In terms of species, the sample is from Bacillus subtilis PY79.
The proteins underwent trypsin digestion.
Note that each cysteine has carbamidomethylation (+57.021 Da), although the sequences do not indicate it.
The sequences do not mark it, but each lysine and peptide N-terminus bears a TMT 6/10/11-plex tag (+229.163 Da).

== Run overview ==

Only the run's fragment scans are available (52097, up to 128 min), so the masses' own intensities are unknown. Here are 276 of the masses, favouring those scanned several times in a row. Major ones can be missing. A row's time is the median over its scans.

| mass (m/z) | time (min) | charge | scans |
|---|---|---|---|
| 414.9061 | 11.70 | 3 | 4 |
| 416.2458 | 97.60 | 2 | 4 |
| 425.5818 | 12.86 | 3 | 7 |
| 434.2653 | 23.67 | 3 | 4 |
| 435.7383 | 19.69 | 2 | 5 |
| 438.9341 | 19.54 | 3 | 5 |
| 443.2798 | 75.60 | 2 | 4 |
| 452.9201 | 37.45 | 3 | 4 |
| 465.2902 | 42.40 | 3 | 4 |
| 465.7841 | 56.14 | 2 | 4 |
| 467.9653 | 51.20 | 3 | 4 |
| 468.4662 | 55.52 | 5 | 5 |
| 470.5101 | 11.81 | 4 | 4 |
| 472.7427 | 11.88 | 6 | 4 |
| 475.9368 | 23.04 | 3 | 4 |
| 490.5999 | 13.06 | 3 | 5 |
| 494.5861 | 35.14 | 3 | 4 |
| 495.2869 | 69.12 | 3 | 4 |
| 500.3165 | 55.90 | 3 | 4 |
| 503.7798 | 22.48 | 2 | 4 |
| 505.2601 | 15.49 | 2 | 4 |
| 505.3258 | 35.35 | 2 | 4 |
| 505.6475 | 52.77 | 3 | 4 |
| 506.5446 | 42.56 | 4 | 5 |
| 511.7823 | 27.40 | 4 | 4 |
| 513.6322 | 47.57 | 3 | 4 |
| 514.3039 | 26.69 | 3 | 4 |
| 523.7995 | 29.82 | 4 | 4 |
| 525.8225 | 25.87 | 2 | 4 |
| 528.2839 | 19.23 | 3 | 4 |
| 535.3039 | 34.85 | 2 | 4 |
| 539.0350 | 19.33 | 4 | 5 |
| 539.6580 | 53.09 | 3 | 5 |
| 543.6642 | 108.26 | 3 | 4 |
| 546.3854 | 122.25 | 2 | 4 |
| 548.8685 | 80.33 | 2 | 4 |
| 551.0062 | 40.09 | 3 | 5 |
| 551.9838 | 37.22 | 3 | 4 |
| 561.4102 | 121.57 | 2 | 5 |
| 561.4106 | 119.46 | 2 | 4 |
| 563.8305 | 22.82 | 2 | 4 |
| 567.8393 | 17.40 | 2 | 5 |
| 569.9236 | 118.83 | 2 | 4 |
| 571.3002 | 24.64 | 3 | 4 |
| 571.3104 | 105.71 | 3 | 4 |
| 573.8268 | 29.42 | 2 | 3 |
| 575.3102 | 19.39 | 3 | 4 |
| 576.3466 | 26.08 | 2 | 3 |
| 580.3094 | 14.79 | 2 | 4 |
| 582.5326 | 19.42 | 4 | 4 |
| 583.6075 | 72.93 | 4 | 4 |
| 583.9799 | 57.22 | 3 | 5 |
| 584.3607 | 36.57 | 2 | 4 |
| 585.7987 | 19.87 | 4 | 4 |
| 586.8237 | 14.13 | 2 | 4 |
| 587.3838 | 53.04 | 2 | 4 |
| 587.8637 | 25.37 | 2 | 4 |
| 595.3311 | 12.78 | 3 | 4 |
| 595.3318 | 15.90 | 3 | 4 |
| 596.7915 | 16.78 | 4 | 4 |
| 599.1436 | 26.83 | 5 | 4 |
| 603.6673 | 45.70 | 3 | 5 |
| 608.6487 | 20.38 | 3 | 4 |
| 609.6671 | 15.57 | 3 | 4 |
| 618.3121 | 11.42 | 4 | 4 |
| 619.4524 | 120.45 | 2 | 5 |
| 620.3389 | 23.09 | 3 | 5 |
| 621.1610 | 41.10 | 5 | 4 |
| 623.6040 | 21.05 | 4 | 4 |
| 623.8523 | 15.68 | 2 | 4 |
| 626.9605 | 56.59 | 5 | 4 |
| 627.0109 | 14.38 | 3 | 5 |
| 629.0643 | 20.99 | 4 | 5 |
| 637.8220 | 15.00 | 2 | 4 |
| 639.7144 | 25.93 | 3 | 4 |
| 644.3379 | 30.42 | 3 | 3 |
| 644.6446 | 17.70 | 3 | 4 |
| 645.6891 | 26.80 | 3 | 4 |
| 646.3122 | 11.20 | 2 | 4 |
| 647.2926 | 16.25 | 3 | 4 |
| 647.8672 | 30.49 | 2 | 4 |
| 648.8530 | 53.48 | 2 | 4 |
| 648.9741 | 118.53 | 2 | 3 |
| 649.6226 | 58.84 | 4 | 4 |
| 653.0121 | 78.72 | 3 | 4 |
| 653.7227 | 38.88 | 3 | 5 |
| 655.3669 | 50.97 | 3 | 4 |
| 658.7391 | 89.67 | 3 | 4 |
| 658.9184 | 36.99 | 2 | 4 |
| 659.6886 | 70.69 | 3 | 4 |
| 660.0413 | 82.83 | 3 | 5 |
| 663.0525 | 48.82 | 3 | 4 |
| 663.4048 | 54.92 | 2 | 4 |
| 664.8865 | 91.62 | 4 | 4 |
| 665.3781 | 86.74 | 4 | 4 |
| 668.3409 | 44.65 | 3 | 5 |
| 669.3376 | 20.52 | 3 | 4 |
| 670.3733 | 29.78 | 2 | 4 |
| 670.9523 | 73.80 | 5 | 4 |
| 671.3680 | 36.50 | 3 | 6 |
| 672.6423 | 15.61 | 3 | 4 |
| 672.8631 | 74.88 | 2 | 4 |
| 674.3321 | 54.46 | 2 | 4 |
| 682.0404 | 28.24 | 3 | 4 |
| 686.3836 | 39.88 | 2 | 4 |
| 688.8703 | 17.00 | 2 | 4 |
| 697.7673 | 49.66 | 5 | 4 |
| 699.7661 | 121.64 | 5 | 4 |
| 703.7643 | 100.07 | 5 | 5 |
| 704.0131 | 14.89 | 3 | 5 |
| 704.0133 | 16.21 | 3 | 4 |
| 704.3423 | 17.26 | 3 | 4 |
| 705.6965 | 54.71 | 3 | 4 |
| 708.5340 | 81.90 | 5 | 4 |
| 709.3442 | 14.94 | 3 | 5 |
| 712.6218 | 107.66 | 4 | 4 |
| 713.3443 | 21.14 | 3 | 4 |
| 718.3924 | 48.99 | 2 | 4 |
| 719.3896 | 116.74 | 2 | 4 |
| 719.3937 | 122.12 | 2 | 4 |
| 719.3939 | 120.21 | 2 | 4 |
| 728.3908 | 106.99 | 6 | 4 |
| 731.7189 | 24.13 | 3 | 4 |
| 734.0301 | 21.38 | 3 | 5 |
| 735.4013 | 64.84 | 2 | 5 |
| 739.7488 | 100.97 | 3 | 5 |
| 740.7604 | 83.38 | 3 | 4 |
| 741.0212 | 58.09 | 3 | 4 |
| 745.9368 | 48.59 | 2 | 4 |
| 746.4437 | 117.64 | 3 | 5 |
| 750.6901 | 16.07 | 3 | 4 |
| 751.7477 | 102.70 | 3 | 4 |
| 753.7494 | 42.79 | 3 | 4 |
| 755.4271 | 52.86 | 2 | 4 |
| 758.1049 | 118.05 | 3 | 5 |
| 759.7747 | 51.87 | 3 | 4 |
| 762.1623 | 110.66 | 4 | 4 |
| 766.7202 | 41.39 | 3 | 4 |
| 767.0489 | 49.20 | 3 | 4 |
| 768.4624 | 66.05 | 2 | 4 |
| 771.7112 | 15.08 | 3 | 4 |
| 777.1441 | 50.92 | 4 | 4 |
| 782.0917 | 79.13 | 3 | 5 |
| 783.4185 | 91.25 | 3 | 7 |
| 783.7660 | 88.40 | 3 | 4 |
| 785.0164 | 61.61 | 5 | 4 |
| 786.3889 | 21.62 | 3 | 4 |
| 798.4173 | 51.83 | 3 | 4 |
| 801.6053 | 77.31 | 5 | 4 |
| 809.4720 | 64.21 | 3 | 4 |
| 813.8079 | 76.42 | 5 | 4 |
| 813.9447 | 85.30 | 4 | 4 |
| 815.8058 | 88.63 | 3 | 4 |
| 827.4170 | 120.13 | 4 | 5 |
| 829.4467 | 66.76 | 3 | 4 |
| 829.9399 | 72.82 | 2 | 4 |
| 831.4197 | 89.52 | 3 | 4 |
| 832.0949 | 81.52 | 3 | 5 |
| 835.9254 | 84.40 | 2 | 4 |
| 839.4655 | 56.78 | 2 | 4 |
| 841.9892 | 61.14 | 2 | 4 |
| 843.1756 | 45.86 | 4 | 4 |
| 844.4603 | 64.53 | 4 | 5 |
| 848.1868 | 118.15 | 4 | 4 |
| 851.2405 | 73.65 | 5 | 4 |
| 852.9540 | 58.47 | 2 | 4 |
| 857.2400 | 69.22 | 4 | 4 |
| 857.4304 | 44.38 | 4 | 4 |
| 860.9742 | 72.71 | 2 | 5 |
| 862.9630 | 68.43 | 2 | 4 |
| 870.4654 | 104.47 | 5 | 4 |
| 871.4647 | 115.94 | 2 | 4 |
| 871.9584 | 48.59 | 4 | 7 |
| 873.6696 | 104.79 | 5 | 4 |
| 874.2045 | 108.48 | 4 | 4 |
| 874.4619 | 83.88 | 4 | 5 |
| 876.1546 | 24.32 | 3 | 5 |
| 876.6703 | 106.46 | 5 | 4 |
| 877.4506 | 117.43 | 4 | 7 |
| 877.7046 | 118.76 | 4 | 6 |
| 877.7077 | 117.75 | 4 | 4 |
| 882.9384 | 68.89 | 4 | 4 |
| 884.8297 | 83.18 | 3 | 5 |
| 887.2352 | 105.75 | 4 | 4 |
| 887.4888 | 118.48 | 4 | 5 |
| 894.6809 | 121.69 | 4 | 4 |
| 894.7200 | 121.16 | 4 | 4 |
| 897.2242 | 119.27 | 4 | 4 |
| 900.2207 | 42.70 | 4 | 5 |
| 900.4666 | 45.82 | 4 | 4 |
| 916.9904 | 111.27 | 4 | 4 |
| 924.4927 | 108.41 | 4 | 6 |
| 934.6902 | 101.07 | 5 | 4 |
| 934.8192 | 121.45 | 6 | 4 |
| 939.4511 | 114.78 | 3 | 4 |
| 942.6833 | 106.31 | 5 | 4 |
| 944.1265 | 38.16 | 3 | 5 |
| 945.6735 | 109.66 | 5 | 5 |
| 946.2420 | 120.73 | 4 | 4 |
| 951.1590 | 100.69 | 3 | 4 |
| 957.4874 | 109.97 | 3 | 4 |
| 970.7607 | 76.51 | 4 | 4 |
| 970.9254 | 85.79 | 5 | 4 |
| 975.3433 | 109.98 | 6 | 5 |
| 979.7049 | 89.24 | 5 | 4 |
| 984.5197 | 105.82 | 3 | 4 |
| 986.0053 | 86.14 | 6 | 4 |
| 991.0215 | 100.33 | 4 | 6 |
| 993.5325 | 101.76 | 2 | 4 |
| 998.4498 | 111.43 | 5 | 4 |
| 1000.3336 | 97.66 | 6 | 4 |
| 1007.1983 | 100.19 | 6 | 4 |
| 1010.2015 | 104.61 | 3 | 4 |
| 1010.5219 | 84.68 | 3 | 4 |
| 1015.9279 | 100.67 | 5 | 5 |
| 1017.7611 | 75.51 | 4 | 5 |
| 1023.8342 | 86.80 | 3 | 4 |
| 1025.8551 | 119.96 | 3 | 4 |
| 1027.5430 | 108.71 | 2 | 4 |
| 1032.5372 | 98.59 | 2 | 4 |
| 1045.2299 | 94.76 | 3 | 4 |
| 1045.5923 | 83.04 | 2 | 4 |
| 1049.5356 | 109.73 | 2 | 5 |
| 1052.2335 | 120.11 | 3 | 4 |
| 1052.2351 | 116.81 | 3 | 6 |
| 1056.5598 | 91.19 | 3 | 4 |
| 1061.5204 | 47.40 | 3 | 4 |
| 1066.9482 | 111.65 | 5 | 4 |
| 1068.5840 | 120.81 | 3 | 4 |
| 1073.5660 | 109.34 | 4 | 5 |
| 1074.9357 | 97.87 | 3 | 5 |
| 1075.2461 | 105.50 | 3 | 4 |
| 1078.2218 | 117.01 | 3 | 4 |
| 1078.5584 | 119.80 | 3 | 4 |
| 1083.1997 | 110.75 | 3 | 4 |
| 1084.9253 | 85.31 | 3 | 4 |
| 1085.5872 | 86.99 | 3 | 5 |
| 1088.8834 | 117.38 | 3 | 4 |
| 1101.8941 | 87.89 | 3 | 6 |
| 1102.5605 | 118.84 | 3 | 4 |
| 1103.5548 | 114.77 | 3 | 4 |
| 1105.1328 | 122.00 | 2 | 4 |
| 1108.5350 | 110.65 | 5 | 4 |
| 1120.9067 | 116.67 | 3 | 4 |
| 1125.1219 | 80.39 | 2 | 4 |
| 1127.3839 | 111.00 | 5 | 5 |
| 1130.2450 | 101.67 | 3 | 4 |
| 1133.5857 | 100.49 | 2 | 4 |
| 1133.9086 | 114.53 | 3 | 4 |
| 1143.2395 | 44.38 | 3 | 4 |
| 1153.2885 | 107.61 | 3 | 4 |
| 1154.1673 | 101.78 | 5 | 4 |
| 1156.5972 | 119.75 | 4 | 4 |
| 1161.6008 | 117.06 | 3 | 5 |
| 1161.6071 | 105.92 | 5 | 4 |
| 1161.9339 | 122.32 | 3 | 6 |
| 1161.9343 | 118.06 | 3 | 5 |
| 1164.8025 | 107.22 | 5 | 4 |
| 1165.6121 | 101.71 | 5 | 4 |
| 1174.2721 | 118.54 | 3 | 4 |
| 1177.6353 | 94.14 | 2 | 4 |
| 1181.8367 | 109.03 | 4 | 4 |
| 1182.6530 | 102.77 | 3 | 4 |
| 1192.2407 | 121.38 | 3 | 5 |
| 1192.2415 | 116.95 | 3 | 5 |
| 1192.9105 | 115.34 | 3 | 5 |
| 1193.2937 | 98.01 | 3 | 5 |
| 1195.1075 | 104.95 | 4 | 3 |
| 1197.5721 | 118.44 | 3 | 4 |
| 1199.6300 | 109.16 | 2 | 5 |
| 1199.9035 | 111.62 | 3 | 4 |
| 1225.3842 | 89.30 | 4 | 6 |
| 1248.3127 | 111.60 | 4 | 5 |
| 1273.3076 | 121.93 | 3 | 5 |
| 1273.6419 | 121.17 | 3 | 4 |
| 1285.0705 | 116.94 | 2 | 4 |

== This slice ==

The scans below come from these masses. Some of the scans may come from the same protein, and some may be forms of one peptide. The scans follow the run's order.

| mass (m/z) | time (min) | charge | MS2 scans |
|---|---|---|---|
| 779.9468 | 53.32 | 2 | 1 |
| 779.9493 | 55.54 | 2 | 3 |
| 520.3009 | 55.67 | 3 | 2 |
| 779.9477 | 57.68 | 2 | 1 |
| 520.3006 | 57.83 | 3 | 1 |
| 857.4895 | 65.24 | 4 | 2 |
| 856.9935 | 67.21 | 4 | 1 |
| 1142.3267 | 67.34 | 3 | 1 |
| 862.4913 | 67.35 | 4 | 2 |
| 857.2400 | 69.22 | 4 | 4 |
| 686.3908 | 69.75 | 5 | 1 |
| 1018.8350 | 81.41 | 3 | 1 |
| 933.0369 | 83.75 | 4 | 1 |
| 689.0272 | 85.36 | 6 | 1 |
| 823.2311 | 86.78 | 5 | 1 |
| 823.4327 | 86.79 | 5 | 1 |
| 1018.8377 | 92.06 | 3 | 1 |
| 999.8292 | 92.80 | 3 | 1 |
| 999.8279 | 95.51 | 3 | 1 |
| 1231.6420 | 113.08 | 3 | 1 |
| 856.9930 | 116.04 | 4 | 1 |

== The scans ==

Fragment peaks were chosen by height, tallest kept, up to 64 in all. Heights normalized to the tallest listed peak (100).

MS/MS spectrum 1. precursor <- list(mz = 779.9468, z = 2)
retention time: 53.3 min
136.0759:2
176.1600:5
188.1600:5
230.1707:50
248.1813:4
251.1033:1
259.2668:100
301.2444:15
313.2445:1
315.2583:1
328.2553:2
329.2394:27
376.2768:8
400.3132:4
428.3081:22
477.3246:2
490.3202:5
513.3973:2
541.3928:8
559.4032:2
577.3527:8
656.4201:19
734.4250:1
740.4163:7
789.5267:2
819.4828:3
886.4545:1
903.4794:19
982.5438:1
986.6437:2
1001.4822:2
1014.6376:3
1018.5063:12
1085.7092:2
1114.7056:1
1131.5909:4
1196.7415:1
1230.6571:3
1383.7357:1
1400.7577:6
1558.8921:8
Assignments: imm. Y at 136.0759; tag ion at 230.1707; int. YS at 251.1033; a1 at 301.2444; b1 at 329.2394; y1 at 376.2768; a2 at 400.3132; b2 at 428.3081; y2 at 490.3202; a3 at 513.3973; b3 at 541.3928; y3 at 577.3527; b4 at 656.4201; y4 at 740.4163; b5 at 819.4828; y5-NH3 at 886.4545; y5 at 903.4794; b6 at 982.5438; y6-NH3 at 1001.4822; y6 at 1018.5063; y7 at 1131.5909; y8 at 1230.6571; precursor at 1558.8921
Hits: {"VVIN(deam)YYSNK": "99%"}
Source protein: Glucose 1-dehydrogenase (gdh, P12310)

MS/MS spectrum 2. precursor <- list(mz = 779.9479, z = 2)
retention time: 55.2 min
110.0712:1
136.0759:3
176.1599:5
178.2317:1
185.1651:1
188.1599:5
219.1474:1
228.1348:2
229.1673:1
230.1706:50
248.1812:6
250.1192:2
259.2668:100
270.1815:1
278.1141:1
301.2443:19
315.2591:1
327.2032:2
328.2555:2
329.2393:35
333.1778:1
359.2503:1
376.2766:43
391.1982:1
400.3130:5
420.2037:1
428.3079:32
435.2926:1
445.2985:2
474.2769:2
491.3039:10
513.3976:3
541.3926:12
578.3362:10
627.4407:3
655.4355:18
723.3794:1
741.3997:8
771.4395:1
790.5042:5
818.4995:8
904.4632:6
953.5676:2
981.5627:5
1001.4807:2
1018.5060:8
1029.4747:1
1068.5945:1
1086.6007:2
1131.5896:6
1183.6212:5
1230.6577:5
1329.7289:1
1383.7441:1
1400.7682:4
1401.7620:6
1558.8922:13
The same precursor as scan 1, but 2 min later. A modification may sit on another residue here, which would move the fragments between the two sites. Recurring here: scan 1's b1, b2, b3, y1, y6, y7 and y8.
Assignments: imm. Y at 136.0759; int. IN at 228.1348; tag ion at 230.1706; int. NY-CO at 250.1192; int. NY at 278.1141; a1 at 301.2443; int. VIN at 327.2032; b1 at 329.2393; y1-NH3 at 359.2503; y1 at 376.2766; int. INY at 391.1982; a2 at 400.3130; b2 at 428.3079; y2-NH3 at 474.2769; y2 at 491.3039; a3 at 513.3976; b3 at 541.3926; y3 at 578.3362; a4 at 627.4407; b4 at 655.4355; y4 at 741.3997; precursor-NH3(2+) at 771.4395; a5 at 790.5042; b5 at 818.4995; y5 at 904.4632; a6 at 953.5676; b6 at 981.5627; y6-NH3 at 1001.4807; y6 at 1018.5060; b7 at 1068.5945; y7 at 1131.5896; b8 at 1183.6212; y8 at 1230.6577; precursor at 1558.8922
Hits: {"VVINYYSN(deam)K": "99%"}
Source protein: Glucose 1-dehydrogenase (gdh, P12310)

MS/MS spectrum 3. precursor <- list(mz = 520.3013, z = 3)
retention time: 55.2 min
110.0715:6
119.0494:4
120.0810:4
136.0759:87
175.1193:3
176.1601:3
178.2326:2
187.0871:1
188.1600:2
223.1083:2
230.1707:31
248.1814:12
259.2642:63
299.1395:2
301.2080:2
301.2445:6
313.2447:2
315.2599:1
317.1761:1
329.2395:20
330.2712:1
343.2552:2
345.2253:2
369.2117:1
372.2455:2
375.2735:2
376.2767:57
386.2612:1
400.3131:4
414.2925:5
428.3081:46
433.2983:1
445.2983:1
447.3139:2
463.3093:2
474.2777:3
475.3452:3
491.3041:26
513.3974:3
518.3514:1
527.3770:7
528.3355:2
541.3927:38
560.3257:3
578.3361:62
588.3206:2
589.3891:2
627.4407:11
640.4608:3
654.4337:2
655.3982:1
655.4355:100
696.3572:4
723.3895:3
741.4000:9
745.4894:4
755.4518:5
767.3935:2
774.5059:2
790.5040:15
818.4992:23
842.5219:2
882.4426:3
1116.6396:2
The same neutral mass as scan 2, in a different charge state and at about the same time. The peaks in common include that scan's b2, b3, b4, b5, y1, y2, y3 and y4.
Assignments: imm. Y at 136.0759; tag ion at 230.1707; a1 at 301.2445; b1 at 329.2395; y1 at 376.2767; a2 at 400.3131; b2 at 428.3081; y2-NH3 at 474.2777; y2 at 491.3041; a3 at 513.3974; b3 at 541.3927; y3-H2O at 560.3257; y3 at 578.3361; a4 at 627.4407; b4 at 655.4355; y4-H2O at 723.3895; y4 at 741.4000; a5 at 790.5040; b5 at 818.4992
Hits: {"VVINYYSN(deam)K": "99%"}
Source protein: Glucose 1-dehydrogenase (gdh, P12310)

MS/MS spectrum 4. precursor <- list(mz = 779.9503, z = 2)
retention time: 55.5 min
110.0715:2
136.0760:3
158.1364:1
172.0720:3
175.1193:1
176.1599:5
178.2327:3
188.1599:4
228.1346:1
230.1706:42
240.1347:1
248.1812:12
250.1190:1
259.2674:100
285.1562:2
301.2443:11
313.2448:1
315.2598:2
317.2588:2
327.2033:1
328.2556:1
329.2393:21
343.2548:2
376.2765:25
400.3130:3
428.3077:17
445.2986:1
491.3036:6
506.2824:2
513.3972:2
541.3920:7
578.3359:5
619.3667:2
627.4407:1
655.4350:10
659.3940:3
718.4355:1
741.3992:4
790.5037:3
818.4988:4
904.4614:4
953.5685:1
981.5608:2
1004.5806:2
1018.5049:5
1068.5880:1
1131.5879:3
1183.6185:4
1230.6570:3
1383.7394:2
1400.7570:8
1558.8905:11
Same neutral mass as scan 3, at another charge and at about the same time. Shared peaks include scan 3's b2, b3, b4, b5, y1, y2, y3 and y4.
Assignments: imm. Y at 136.0760; tag ion at 230.1706; a1 at 301.2443; int. VIN at 327.2033; b1 at 329.2393; y1 at 376.2765; a2 at 400.3130; b2 at 428.3077; y2 at 491.3036; a3 at 513.3972; b3 at 541.3920; y3 at 578.3359; a4 at 627.4407; b4 at 655.4350; y4 at 741.3992; a5 at 790.5037; b5 at 818.4988; y5 at 904.4614; a6 at 953.5685; b6 at 981.5608; y6 at 1018.5049; b7 at 1068.5880; y7 at 1131.5879; b8 at 1183.6185; y8 at 1230.6570; precursor at 1558.8905
Hits: {"VVINYYSN(deam)K": "99%"}
Source protein: Glucose 1-dehydrogenase (gdh, P12310)

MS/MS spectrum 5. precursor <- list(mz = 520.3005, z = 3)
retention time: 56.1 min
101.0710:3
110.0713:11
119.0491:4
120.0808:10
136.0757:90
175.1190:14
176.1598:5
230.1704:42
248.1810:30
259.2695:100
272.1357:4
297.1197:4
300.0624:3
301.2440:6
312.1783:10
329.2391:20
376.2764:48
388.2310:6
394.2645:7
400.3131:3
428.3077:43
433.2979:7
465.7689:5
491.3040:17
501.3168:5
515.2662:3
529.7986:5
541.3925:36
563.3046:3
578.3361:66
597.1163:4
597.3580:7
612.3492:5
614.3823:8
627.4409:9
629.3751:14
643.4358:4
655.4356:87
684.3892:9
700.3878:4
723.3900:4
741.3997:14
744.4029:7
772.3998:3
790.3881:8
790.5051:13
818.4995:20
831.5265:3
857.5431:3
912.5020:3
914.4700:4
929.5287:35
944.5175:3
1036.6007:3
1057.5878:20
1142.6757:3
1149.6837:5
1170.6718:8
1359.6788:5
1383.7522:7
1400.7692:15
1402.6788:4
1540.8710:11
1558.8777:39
The same neutral mass as scan 1, at another charge, but 3 min later. A modification may sit on another residue here, which would move the fragments between the two sites. Recurring here: that scan's b1, b2, b3 and y1.
Assignments: imm. Y at 136.0757; tag ion at 230.1704; a1 at 301.2440; b1 at 329.2391; y1 at 376.2764; a2 at 400.3131; b2 at 428.3077; y2 at 491.3040; b3 at 541.3925; y3 at 578.3361; a4 at 627.4409; b4 at 655.4356; y4-H2O at 723.3900; y4 at 741.3997; a5 at 790.5051; b5 at 818.4995
Hits: {"VVINYYSN(deam)K": "99%"}
Source protein: Glucose 1-dehydrogenase (gdh, P12310)

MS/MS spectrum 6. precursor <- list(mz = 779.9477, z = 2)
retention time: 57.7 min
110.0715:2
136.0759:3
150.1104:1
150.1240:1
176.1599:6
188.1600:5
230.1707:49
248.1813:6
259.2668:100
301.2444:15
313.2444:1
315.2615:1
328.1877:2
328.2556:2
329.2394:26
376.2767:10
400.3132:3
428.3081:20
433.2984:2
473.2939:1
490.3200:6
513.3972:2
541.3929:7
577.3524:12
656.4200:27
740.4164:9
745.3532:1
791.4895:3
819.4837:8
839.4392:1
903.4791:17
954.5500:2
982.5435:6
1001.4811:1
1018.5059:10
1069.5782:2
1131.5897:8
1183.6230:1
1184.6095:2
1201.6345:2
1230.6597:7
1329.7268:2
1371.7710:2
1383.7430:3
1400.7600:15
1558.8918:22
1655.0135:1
Same precursor as scan 2, but 3 min later. A modification may sit on another residue here, which would move the fragments between the two sites. Shared peaks include scan 2's b1, b2, b3, b8, y1, y6, y7 and y8.
Assignments: imm. Y at 136.0759; tag ion at 230.1707; a1 at 301.2444; int. VIN(deam) at 328.1877; b1 at 329.2394; y1 at 376.2767; a2 at 400.3132; b2 at 428.3081; y2-NH3 at 473.2939; y2 at 490.3200; a3 at 513.3972; b3 at 541.3929; y3 at 577.3524; b4 at 656.4200; y4 at 740.4164; a5 at 791.4895; b5 at 819.4837; y5 at 903.4791; a6 at 954.5500; b6 at 982.5435; y6-NH3 at 1001.4811; y6 at 1018.5059; b7 at 1069.5782; y7 at 1131.5897; b8 at 1183.6230; y8 at 1230.6597; precursor at 1558.8918
Hits: {"VVIN(deam)YYSNK": "99%"}
Source protein: Glucose 1-dehydrogenase (gdh, P12310)

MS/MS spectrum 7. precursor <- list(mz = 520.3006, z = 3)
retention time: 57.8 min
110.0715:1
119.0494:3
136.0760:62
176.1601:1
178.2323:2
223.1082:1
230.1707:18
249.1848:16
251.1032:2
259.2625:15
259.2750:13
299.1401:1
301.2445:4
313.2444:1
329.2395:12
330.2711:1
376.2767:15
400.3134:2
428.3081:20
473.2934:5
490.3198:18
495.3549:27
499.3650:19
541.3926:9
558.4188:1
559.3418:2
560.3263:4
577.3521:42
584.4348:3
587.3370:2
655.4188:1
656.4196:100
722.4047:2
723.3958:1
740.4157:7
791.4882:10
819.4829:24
Same precursor as scan 5, but 2 min later. A modification may sit on another residue here, which would move the fragments between the two sites. Shared peaks include scan 5's b1, b2, b3 and y1.
Assignments: imm. Y at 136.0760; int. YS-CO at 223.1082; tag ion at 230.1707; int. YS at 251.1032; a1 at 301.2445; b1 at 329.2395; y1 at 376.2767; a2 at 400.3134; b2 at 428.3081; y2-NH3 at 473.2934; y2 at 490.3198; b3 at 541.3926; y3-H2O at 559.3418; y3-NH3 at 560.3263; y3 at 577.3521; b4 at 656.4196; y4-H2O at 722.4047; y4-NH3 at 723.3958; y4 at 740.4157; a5 at 791.4882; b5 at 819.4829
Hits: {"VVIN(deam)YYSNK": "99%"}
Source protein: Glucose 1-dehydrogenase (gdh, P12310)

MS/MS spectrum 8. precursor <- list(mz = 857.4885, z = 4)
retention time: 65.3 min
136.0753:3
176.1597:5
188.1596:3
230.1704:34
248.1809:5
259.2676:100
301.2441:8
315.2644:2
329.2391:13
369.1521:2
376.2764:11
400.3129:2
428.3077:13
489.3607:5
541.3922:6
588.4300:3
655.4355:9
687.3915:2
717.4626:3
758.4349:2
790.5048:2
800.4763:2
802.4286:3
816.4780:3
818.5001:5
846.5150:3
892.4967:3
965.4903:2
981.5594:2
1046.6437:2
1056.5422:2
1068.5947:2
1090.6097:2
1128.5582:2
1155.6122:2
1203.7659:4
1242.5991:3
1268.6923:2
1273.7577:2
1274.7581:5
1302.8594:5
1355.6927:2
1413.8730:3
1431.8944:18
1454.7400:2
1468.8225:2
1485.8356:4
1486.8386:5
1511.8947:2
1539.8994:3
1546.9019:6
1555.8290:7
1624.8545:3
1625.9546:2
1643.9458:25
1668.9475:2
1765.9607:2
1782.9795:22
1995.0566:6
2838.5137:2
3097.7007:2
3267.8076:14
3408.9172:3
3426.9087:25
Assignments: imm. Y at 136.0753; tag ion at 230.1704; a1 at 301.2441; b1 at 329.2391; y1 at 376.2764; a2 at 400.3129; b2 at 428.3077; y2 at 489.3607; b3 at 541.3922; y3 at 588.4300; b4 at 655.4355; a5 at 790.5048; b5 at 818.5001; y5 at 846.5150; b6 at 981.5594; b7 at 1068.5947; y6 at 1203.7659; y8-H2O at 1413.8730; y8 at 1431.8944; a9 at 1511.8947; b9 at 1539.8994; y9 at 1546.9019; y10-H2O at 1625.9546; b11-NH3 at 1765.9607; b11 at 1782.9795; b13 at 1995.0566; b18 at 2838.5137; y20 at 3097.7007
Hits: {"VVINYYSNKQDPN(deam)EVKEEVIK isolated at M+1": "90%"}
Source protein: Glucose 1-dehydrogenase (gdh, P12310)

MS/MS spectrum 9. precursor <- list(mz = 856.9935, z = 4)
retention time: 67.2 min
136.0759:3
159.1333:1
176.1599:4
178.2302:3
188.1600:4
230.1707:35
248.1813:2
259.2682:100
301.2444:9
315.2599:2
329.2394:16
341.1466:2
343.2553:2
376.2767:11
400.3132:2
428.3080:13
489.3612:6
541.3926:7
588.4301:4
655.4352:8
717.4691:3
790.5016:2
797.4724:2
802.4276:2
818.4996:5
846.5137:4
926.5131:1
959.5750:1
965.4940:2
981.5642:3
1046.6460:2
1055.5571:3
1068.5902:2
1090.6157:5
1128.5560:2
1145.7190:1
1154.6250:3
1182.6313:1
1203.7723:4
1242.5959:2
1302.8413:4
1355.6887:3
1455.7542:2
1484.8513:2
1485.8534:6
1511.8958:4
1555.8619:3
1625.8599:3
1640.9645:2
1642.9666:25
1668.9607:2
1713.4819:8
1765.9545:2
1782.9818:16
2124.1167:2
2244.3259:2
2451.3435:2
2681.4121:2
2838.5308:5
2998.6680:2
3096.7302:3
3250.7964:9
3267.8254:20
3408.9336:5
Against scan 4, this peptide measures about 1866.06 Da heavier. The peaks in common include scan 4's b1, b2, b3, b4, b5, b6, b7 and y1. Moved by the same mass: that scan's y8 to 3096.7302 (y20 here).
Assignments: imm. Y at 136.0759; tag ion at 230.1707; a1 at 301.2444; b1 at 329.2394; int. QDP at 341.1466; y1 at 376.2767; a2 at 400.3132; b2 at 428.3080; y2 at 489.3612; b3 at 541.3926; y3 at 588.4301; b4 at 655.4352; y4 at 717.4691; a5 at 790.5016; int. PNEVK at 797.4724; b5 at 818.4996; y5 at 846.5137; int. PNEVKE at 926.5131; b6 at 981.5642; b7 at 1068.5902; b8 at 1182.6313; y6 at 1203.7723; y7 at 1302.8413; b11-NH3 at 1765.9545; b11 at 1782.9818; y20 at 3096.7302
Hits: {"VVINYYSNKQDPNEVKEEVIK": "99%"}
Source protein: Glucose 1-dehydrogenase (gdh, P12310)

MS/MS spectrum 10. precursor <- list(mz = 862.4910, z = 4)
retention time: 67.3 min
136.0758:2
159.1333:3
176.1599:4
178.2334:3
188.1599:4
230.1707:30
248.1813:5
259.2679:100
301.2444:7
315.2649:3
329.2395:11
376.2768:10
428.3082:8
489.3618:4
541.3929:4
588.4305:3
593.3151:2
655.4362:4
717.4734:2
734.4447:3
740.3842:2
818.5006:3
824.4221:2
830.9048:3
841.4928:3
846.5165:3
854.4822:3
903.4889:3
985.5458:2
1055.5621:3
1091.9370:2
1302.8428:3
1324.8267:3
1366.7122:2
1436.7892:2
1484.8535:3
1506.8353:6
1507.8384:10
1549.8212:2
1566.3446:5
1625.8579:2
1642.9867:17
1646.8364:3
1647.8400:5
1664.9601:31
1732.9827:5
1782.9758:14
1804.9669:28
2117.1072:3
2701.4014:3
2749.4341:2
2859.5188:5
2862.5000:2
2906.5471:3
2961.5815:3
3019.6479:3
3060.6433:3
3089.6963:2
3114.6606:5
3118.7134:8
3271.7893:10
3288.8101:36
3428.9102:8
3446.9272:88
Compared with scan 9, this peptide measures about 21.99 Da heavier. Recurring here: that scan's b5, b11, y1, y2, y3, y4, y5 and y7. Moved by the same mass: that scan's y20 to 3118.7134.
Assignments: imm. Y at 136.0758; tag ion at 230.1707; a1 at 301.2444; b1 at 329.2395; y1 at 376.2768; b2 at 428.3082; y2 at 489.3618; b3 at 541.3929; y3 at 588.4305; b4 at 655.4362; y4 at 717.4734; b5 at 818.5006; y5 at 846.5165; y7 at 1302.8428; y10 at 1664.9601; b11 at 1782.9758; b18 at 2859.5188; y18 at 2906.5471; y19 at 3019.6479; y20 at 3118.7134; precursor at 3446.9272
Hits: {"VVINYYSNKQDPNEVKEEVIK and a sodium ion in place of a proton (+21.982 Da), position not fixed by the fragments": "90%"}
Source protein: Glucose 1-dehydrogenase (gdh, P12310)

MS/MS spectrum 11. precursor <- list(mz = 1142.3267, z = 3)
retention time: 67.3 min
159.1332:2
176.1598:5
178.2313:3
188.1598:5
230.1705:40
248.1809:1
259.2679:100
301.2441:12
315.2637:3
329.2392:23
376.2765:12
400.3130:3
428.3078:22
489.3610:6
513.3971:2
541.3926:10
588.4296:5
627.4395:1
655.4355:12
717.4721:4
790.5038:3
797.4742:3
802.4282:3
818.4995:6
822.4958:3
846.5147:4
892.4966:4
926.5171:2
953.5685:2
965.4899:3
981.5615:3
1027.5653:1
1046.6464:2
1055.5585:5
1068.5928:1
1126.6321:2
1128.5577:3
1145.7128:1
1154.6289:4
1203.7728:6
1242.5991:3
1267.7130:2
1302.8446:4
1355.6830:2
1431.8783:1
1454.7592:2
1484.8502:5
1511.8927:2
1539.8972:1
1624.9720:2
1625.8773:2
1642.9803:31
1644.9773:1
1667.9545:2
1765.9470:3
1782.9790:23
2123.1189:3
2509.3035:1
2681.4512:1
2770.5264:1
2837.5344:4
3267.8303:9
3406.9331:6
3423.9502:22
Same neutral mass as scan 9, in a different charge state and at about the same time. Shared peaks include that scan's b11, y1, y2, y3, y4, y5, y6 and y7.
Assignments: tag ion at 230.1705; a1 at 301.2441; b1 at 329.2392; y1 at 376.2765; a2 at 400.3130; b2 at 428.3078; y2 at 489.3610; a3 at 513.3971; b3 at 541.3926; y3 at 588.4296; a4 at 627.4395; b4 at 655.4355; y4 at 717.4721; a5 at 790.5038; int. PNEVK at 797.4742; b5 at 818.4995; y5 at 846.5147; int. PNEVKE at 926.5171; a6 at 953.5685; b6 at 981.5615; b7 at 1068.5928; y6 at 1203.7728; y7 at 1302.8446; y8 at 1431.8783; a9 at 1511.8927; b9 at 1539.8972; y10-H2O at 1624.9720; y10 at 1642.9803; b10 at 1667.9545; b11-NH3 at 1765.9470; b11 at 1782.9790; b14 at 2123.1189; y17 at 2770.5264; b18 at 2837.5344
Hits: {"VVINYYSNKQDPNEVKEEVIK": "99%"}
Source protein: Glucose 1-dehydrogenase (gdh, P12310)

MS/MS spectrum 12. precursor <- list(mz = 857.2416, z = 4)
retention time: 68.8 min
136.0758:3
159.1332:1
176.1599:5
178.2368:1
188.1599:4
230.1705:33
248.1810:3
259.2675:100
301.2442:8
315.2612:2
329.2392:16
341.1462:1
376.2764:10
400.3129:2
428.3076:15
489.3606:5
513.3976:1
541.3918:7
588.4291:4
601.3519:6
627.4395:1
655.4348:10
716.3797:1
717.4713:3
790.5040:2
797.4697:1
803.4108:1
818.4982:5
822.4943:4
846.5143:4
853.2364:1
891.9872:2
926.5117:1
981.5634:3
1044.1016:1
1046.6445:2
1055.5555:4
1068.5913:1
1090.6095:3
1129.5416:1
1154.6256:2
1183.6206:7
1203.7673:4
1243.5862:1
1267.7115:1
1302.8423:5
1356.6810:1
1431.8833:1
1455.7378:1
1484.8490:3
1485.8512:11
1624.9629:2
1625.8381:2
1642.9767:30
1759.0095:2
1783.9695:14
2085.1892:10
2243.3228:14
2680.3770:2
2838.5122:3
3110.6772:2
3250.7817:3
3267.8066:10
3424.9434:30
Against scan 11, this peptide measures about 0.98 Da heavier. Shared peaks include that scan's y2, y3, y4, y5, y6, y7, y8 and y10. Shifted by that mass: scan 11's b11 to 1783.9695, b18 to 2838.5122.
Assignments: imm. Y at 136.0758; tag ion at 230.1705; a1 at 301.2442; b1 at 329.2392; int. QDP at 341.1462; y1 at 376.2764; a2 at 400.3129; b2 at 428.3076; y2 at 489.3606; a3 at 513.3976; b3 at 541.3918; y3 at 588.4291; int. N(deam)KQ at 601.3519; a4 at 627.4395; b4 at 655.4348; int. N(deam)KQD at 716.3797; y4 at 717.4713; a5 at 790.5040; int. PNEVK at 797.4697; b5 at 818.4982; y5 at 846.5143; int. PNEVKE at 926.5117; b6 at 981.5634; b7 at 1068.5913; b8 at 1183.6206; y6 at 1203.7673; y7 at 1302.8423; y8 at 1431.8833; y10-H2O at 1624.9629; y10 at 1642.9767; b11 at 1783.9695; y13 at 2243.3228; b18 at 2838.5122
Hits: {"VVINYYSN(deam)KQDPNEVKEEVIK": "90%"}
Source protein: Glucose 1-dehydrogenase (gdh, P12310)

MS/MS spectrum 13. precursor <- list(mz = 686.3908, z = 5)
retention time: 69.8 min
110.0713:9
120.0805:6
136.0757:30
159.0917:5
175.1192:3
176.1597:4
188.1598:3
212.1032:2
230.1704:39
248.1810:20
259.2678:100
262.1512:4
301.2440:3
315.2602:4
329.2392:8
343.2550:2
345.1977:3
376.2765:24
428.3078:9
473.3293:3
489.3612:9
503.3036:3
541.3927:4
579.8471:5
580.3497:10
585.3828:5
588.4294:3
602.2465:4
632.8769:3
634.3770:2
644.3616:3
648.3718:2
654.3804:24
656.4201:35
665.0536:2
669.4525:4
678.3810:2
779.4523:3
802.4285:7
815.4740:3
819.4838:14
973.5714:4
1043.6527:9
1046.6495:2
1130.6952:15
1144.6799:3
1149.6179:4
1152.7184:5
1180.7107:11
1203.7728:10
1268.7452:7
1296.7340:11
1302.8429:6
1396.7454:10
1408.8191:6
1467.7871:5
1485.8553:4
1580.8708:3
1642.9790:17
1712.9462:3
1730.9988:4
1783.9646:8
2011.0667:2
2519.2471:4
Assignments: imm. Y at 136.0757; tag ion at 230.1704; a1 at 301.2440; b1 at 329.2392; y1 at 376.2765; b2 at 428.3078; y2 at 489.3612; b3 at 541.3927; y3 at 588.4294; b4 at 656.4201; y15(3+) at 815.4740; b5 at 819.4838; y6 at 1203.7728; y7 at 1302.8429; y10 at 1642.9790; b11 at 1783.9646
Hits: {"VVIN(deam)YYSNKQDPNEVKEEVIK isolated at M+2": "90%"}
Source protein: Glucose 1-dehydrogenase (gdh, P12310)

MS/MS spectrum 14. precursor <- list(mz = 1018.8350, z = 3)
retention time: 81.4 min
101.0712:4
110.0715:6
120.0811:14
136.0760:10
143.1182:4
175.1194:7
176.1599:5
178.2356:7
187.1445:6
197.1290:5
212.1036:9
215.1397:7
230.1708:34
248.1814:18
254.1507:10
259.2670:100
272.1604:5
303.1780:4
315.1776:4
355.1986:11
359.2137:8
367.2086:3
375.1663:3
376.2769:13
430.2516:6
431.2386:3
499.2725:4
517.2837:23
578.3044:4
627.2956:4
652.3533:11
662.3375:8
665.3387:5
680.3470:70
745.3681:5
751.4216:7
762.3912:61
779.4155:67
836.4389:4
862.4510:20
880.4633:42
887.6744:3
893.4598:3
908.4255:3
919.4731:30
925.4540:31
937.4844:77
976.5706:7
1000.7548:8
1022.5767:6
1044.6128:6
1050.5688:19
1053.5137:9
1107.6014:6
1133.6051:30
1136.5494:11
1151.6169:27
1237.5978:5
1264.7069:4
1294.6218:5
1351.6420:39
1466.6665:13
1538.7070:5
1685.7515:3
Assignments: imm. Q at 101.0712; imm. F at 120.0811; imm. Y at 136.0760; int. IT-CO at 187.1445; int. IT-H2O at 197.1290; int. IT at 215.1397; tag ion at 230.1708; int. TGI-H2O at 254.1507; int. TGI at 272.1604; b1 at 359.2137; b2 at 430.2516; b3-H2O at 499.2725; b3 at 517.2837; a4 at 652.3533; b4-H2O at 662.3375; b4 at 680.3470; a5 at 751.4216; b5 at 779.4155; b6-H2O at 862.4510; b6 at 880.4633; b7-H2O at 919.4731; b7 at 937.4844; a8 at 1022.5767; b8 at 1050.5688; b9-H2O at 1133.6051; b9 at 1151.6169; b10 at 1264.7069
Hits: {"EASYVTGITLFADGGMTQYPSFQAGRG isolated at M+1": "60%", "EASYVTGITLFADGGM(ox)TLYPSFQAGRG": "30%"}
More than one peptide fits the precursor and some of the fragments.
Source protein: Glucose 1-dehydrogenase (gdh, P12310), if the peptide is right

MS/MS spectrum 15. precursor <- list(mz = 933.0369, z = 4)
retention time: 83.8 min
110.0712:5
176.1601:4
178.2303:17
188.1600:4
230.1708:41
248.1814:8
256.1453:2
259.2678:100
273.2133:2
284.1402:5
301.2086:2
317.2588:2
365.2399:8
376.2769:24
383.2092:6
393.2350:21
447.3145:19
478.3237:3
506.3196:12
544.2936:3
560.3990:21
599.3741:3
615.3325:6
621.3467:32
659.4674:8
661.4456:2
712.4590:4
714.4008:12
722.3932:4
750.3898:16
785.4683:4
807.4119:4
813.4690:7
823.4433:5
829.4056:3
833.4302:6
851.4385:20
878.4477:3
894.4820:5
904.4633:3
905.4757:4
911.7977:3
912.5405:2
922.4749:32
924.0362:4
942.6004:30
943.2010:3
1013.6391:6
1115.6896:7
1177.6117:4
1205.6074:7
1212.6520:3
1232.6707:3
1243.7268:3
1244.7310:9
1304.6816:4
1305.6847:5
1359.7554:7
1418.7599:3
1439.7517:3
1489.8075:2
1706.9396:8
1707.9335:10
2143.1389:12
Assignments: tag ion at 230.1708; a1 at 273.2133; b1 at 301.2086; y1 at 376.2769; b4 at 544.2936; y3 at 560.3990; b5 at 615.3325; y4 at 661.4456; precursor(3+) at 1243.7268
Hits: {"AGGEAIVVQ(deam)GDVTKEEDVKNIVQTAIK": "30%", "AGGEAIVVQGDVTKEEDVKNIVQTAIK isolated at M+1": "30%", "AGGEAIVVQGDVTKEEDVKN(deam)IVQTAIK": "15%", "other": "25%"}
Either deamidation, or the instrument picked a heavier isotope.
Source protein: a variant or close relative of Glucose 1-dehydrogenase (gdh, P12310), if the peptide is right

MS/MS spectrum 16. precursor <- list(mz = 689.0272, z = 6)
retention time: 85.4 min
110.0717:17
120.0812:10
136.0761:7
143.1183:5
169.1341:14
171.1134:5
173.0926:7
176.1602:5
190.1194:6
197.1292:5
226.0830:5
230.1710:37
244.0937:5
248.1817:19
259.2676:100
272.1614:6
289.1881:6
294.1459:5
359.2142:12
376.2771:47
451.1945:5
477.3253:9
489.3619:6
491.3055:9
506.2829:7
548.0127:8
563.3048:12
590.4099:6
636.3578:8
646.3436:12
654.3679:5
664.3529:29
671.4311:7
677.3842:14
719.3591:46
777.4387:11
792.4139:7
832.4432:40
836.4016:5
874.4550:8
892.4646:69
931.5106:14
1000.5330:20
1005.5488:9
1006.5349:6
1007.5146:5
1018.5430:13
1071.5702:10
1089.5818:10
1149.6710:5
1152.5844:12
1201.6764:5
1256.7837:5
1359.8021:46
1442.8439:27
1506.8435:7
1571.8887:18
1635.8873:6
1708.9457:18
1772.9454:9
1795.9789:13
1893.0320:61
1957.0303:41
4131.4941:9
Assignments: imm. H at 110.0717; imm. F at 120.0812; tag ion at 230.1710; int. N(deam)AG at 244.0937; int. GTL at 272.1614; b1 at 359.2142; y1 at 376.2771; int. PSHE at 451.1945; b2 at 506.2829; b3 at 563.3048; a4 at 636.3578; b4-H2O at 646.3436; b4 at 664.3529; b5 at 777.4387; b6-H2O at 874.4550; b6 at 892.4646; b7 at 1005.5488; b8 at 1152.5844; b9-CH4SO at 1201.6764
Hits: {"EFGTLDIM(ox)INN(deam)AGLENPVPSHEMPLKDWEK": "25%", "EFGTLDIM(ox)IN(deam)NAGLENPVPSHEMPLKDWEK": "25%", "EFGTLDIM(ox)INNAGLEN(deam)PVPSHEMPLKDWEK": "25%", "EFGTLDIM(ox)INNAGLENPVPSHEMPLKDWEK isolated at M+1": "15%"}
Either deamidation, or the instrument picked a heavier isotope.
Source protein: a variant or close relative of Glucose 1-dehydrogenase (gdh, P12310)

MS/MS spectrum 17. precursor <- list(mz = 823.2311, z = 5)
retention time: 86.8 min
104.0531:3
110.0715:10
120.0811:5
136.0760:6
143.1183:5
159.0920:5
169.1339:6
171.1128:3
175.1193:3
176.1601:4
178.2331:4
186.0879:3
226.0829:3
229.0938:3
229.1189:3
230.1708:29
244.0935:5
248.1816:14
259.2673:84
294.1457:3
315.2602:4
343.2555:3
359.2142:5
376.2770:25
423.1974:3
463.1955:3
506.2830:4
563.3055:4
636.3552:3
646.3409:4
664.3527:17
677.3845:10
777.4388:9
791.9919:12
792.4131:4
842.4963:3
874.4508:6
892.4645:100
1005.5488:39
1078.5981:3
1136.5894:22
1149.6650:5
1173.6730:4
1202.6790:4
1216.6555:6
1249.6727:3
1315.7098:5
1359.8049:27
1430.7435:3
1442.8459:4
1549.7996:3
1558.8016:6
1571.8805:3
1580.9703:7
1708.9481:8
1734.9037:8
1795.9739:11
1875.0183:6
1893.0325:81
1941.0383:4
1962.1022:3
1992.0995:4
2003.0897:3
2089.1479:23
Assignments: imm. M at 104.0531; imm. H at 110.0715; imm. F at 120.0811; imm. W at 159.0920; tag ion at 230.1708; b1 at 359.2142; y1 at 376.2770; b2 at 506.2830; b3 at 563.3055; a4 at 636.3552; b4-H2O at 646.3409; b4 at 664.3527; b5 at 777.4388; b6-H2O at 874.4508; b6 at 892.4645; b7 at 1005.5488; b8 at 1136.5894; b9 at 1249.6727
Hits: {"EFGTLDIMINNAGLENPVPSHEMPLKDWEK": "90%"}
Source protein: a variant or close relative of Glucose 1-dehydrogenase (gdh, P12310)

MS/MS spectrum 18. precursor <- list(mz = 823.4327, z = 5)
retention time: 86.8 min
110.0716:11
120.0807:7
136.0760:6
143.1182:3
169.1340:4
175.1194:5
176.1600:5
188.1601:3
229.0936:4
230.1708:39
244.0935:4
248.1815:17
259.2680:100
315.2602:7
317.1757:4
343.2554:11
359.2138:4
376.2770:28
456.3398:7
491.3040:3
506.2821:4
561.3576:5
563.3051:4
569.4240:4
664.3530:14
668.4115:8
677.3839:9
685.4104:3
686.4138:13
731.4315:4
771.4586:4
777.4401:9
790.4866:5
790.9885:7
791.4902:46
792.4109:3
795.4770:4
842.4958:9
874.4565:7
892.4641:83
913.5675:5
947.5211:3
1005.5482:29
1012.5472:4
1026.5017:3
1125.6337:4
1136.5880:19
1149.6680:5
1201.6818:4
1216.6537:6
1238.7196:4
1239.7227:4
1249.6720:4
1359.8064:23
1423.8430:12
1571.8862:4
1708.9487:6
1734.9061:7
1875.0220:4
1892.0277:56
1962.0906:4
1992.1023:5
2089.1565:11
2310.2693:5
Assignments: imm. H at 110.0716; imm. F at 120.0807; tag ion at 230.1708; b1 at 359.2138; y1 at 376.2770; b2 at 506.2821; b3 at 563.3051; b4 at 664.3530; b5 at 777.4401; b6-H2O at 874.4565; b6 at 892.4641; b7 at 1005.5482; b8 at 1136.5880; b9 at 1249.6720
Hits: {"EFGTLDIMINNAGLENPVPSHEMPLKDWEK isolated at M+1": "25%", "EFGTLDIMINNAGLEN(deam)PVPSHEMPLKDWEK": "20%", "EFGTLDIMINN(deam)AGLENPVPSHEMPLKDWEK": "20%", "EFGTLDIMIN(deam)NAGLENPVPSHEMPLKDWEK": "20%"}
Either deamidation, or the instrument picked a heavier isotope.
Source protein: a variant or close relative of Glucose 1-dehydrogenase (gdh, P12310)

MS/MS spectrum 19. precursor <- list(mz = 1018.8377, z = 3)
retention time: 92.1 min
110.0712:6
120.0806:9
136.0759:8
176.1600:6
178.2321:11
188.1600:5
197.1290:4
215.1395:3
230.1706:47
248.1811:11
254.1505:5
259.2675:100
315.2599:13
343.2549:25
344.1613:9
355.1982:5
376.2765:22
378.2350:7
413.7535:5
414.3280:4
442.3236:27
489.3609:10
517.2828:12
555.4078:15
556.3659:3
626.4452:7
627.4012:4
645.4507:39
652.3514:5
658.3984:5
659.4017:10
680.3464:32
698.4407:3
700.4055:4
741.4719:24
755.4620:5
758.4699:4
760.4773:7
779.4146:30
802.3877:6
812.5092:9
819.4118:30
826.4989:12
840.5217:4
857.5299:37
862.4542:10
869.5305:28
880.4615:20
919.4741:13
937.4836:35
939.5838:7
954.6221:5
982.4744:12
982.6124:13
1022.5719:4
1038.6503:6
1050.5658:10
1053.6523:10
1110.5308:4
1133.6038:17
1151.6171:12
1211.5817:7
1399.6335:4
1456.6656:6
Assignments: imm. F at 120.0806; imm. Y at 136.0759; tag ion at 230.1706; b3 at 517.2828; a4 at 652.3514; b4 at 680.3464; b5 at 779.4146; y8-NH3 at 802.3877; y8 at 819.4118; b6-H2O at 862.4542; b6 at 880.4615; b7-H2O at 919.4741; b7 at 937.4836; y9 at 982.4744; a8 at 1022.5719; b8 at 1050.5658; y10 at 1110.5308; b9-H2O at 1133.6038; b9 at 1151.6171; y11 at 1211.5817; y13 at 1399.6335; y14 at 1456.6656
Hits: {"EASYVTGITLFADGGMTQYPSFQAGRG isolated at M+1": "90%"}
Source protein: Glucose 1-dehydrogenase (gdh, P12310)

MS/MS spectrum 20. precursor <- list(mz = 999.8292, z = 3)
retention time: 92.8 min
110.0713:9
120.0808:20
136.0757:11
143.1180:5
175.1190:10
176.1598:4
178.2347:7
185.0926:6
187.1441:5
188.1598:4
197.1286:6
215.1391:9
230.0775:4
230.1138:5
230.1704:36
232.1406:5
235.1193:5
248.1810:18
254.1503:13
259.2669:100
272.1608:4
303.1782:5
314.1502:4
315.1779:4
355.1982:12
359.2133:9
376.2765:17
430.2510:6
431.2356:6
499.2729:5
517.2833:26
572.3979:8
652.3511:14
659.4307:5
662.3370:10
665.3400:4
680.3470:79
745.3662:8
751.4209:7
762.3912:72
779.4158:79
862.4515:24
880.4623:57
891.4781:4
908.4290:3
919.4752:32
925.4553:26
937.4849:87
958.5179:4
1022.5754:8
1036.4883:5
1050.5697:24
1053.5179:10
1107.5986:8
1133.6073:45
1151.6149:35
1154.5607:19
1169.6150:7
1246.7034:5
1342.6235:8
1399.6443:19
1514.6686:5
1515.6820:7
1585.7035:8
Assignments: imm. F at 120.0808; imm. Y at 136.0757; y1 at 175.1190; int. PS at 185.0926; int. IT-CO at 187.1441; int. IT-H2O at 197.1286; int. IT at 215.1391; int. DGG at 230.0775; int. TQ at 230.1138; tag ion at 230.1704; y2 at 232.1406; int. TGI-H2O at 254.1503; int. TGI at 272.1608; y3 at 303.1782; b1 at 359.2133; b2 at 430.2510; y4 at 431.2356; b3-H2O at 499.2729; b3 at 517.2833; a4 at 652.3511; b4-H2O at 662.3370; y6 at 665.3400; b4 at 680.3470; y7-NH3 at 745.3662; a5 at 751.4209; y7 at 762.3912; b5 at 779.4158; b6-H2O at 862.4515; b6 at 880.4623; y8-NH3 at 908.4290; b7-H2O at 919.4752; y8 at 925.4553; b7 at 937.4849; a8 at 1022.5754; y9-NH3 at 1036.4883; b8 at 1050.5697; y9 at 1053.5179; b9-H2O at 1133.6073; b9 at 1151.6149; y10 at 1154.5607; y12 at 1342.6235; y13 at 1399.6443; y14 at 1514.6686; y14 M+1 at 1515.6820; y15 at 1585.7035
Hits: {"EASYVTGITLFADGGMTQYPSFQAGR isolated at M+1": "90%"}
Source protein: Glucose 1-dehydrogenase (gdh, P12310)

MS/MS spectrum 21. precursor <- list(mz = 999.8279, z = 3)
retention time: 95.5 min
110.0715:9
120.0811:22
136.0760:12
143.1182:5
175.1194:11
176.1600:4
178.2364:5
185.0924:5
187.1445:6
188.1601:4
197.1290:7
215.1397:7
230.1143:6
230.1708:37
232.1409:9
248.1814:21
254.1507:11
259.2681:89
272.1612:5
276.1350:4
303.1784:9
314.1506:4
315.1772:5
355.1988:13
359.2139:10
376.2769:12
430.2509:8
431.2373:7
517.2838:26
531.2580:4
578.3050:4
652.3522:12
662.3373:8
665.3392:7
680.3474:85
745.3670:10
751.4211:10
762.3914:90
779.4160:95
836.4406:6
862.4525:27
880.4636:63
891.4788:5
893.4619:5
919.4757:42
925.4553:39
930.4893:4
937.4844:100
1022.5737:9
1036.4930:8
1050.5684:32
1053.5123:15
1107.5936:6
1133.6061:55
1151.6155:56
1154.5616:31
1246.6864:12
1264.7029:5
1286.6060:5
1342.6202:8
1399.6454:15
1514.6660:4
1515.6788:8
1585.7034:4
Assignments: imm. F at 120.0811; imm. Y at 136.0760; y1 at 175.1194; int. PS at 185.0924; int. IT-CO at 187.1445; int. IT-H2O at 197.1290; int. IT at 215.1397; int. TQ at 230.1143; tag ion at 230.1708; y2 at 232.1409; int. TGI-H2O at 254.1507; int. TGI at 272.1612; int. FQ at 276.1350; y3 at 303.1784; b1 at 359.2139; b2 at 430.2509; y4 at 431.2373; b3 at 517.2838; int. PSFQA at 531.2580; y5 at 578.3050; a4 at 652.3522; b4-H2O at 662.3373; y6 at 665.3392; b4 at 680.3474; y7-NH3 at 745.3670; a5 at 751.4211; y7 at 762.3914; b5 at 779.4160; b6-H2O at 862.4525; b6 at 880.4636; b7-H2O at 919.4757; y8 at 925.4553; b7 at 937.4844; a8 at 1022.5737; y9-NH3 at 1036.4930; b8 at 1050.5684; y9 at 1053.5123; b9-H2O at 1133.6061; b9 at 1151.6155; y10 at 1154.5616; b10-H2O at 1246.6864; b10 at 1264.7029; y12 at 1342.6202; y13 at 1399.6454; y14 at 1514.6660; y14 M+1 at 1515.6788; y15 at 1585.7034
Hits: {"EASYVTGITLFADGGMTQYPSFQAGR isolated at M+1": "90%"}
Source protein: Glucose 1-dehydrogenase (gdh, P12310)

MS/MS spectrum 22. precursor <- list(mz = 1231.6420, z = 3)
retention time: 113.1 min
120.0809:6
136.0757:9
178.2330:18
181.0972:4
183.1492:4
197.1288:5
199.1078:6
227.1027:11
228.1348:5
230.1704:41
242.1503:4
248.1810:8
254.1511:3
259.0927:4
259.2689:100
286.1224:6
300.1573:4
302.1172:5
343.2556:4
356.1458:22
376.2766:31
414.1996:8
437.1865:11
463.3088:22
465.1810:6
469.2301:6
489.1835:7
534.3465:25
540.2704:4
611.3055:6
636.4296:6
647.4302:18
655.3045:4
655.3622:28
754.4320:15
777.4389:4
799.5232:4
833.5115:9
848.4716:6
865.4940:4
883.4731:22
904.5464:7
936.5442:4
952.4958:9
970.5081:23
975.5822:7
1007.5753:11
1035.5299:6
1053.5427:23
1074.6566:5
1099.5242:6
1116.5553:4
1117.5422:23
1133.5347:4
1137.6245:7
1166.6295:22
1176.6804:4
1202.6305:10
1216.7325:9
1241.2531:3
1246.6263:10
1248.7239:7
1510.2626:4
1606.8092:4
Assignments: imm. Y at 136.0757; tag ion at 230.1704; int. AAV at 242.1503; int. PMG at 286.1224; int. IGE at 300.1573; int. EPE at 356.1458; y1 at 376.2766; y2 at 463.3088; int. PEEI at 469.2301; y3 at 534.3465; int. PEEIA at 540.2704; int. PEEIAA at 611.3055; y4 at 647.4302; y5 at 833.5115; y6 at 904.5464; y7 at 975.5822; y8 at 1074.6566; b18(2+) at 1117.5422; y10 at 1216.7325; b28-NH3(2+) at 1606.8092
Hits: {"Q(deam)RADVESMIPMGYIGEPEEIAAVAAWLASK isolated at M+1": "80%", "QRADVESMIPMGYIGEPEEIAAVAAWLASK isolated at M+2": "10%"}
Either deamidation, or the instrument picked a heavier isotope.
Source protein: a variant or close relative of Glucose 1-dehydrogenase (gdh, P12310)

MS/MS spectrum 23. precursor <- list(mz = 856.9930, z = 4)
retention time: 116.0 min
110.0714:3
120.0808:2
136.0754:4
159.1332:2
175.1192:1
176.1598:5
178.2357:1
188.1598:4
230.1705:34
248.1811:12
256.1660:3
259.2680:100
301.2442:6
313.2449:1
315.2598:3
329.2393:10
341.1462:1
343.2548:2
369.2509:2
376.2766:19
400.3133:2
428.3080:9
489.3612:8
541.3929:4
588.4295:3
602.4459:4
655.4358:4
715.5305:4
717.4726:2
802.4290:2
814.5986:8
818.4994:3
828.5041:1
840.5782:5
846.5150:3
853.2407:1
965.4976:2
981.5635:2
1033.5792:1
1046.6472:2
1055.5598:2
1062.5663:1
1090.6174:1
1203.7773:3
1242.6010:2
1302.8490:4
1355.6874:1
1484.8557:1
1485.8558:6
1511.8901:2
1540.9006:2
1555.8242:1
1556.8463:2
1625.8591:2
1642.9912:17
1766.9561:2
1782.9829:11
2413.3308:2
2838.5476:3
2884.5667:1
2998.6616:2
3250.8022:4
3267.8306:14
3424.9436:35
Same precursor as scan 9, but 49 min later. The peaks in common include that scan's b11, y1, y2, y3, y4, y5, y6 and y7.
Assignments: imm. Y at 136.0754; tag ion at 230.1705; a1 at 301.2442; b1 at 329.2393; int. QDP at 341.1462; y1 at 376.2766; a2 at 400.3133; b2 at 428.3080; y2 at 489.3612; b3 at 541.3929; y3 at 588.4295; b4 at 655.4358; y4 at 717.4726; b5 at 818.4994; y5-H2O at 828.5041; y5 at 846.5150; b6 at 981.5635; y6 at 1203.7773; y7 at 1302.8490; y10 at 1642.9912; b11 at 1782.9829; y18 at 2884.5667; precursor at 3424.9436
Hits: {"VVINYYSNKQDPNEVKEEVIK": "99%"}
Source protein: Glucose 1-dehydrogenase (gdh, P12310)

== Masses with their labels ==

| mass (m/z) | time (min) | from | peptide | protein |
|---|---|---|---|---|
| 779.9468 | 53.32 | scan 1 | VVIN(deam)YYSNK | gdh |
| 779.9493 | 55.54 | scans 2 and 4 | VVINYYSN(deam)K | gdh |
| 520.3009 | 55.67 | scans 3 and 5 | VVINYYSN(deam)K | gdh |
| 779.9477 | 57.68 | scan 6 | VVIN(deam)YYSNK | gdh |
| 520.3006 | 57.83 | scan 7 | VVIN(deam)YYSNK | gdh |
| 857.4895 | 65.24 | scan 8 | VVINYYSNKQDPN(deam)EVKEEVIK isolated at M+1 | gdh |
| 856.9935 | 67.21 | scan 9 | VVINYYSNKQDPNEVKEEVIK | gdh |
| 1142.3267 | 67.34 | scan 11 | VVINYYSNKQDPNEVKEEVIK | gdh |
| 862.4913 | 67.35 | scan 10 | VVINYYSNKQDPNEVKEEVIK, carrying a sodium ion in place of a proton (+21.982 Da) at an undetermined site | gdh |
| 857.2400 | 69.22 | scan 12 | VVINYYSN(deam)KQDPNEVKEEVIK | gdh |
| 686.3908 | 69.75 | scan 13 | VVIN(deam)YYSNKQDPNEVKEEVIK isolated at M+2 | gdh |
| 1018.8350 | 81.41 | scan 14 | EASYVTGITLFADGGMTQYPSFQAGRG isolated at M+1 (uncertain) | gdh, if the peptide is right |
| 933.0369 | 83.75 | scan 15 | AGGEAIVVQ(deam)GDVTKEEDVKNIVQTAIK (only a guess) | a variant or close relative of gdh, if the peptide is right |
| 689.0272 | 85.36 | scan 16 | EFGTLDIM(ox)INN(deam)AGLENPVPSHEMPLKDWEK (uncertain) | a variant or close relative of gdh |
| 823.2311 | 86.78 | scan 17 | EFGTLDIMINNAGLENPVPSHEMPLKDWEK | a variant or close relative of gdh |
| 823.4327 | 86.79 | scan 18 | EFGTLDIMINNAGLENPVPSHEMPLKDWEK isolated at M+1 (uncertain) | a variant or close relative of gdh |
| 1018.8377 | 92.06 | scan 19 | EASYVTGITLFADGGMTQYPSFQAGRG isolated at M+1 | gdh |
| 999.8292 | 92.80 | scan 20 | EASYVTGITLFADGGMTQYPSFQAGR isolated at M+1 | gdh |
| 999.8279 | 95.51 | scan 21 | EASYVTGITLFADGGMTQYPSFQAGR isolated at M+1 | gdh |
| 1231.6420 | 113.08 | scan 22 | Q(deam)RADVESMIPMGYIGEPEEIAAVAAWLASK isolated at M+1 (uncertain) | a variant or close relative of gdh |
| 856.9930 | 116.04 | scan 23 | VVINYYSNKQDPNEVKEEVIK | gdh |

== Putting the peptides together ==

- Scans 1, 2, 3, 4, 5, 6, 7, 8, 9, 10, 11, 12, 13, 16, 17, 18, 19, 20, 21, 22 and 23: 6 peptides of Glucose 1-dehydrogenase (gdh, P12310) or of its close relatives. Scans 14 and 15 may belong here too.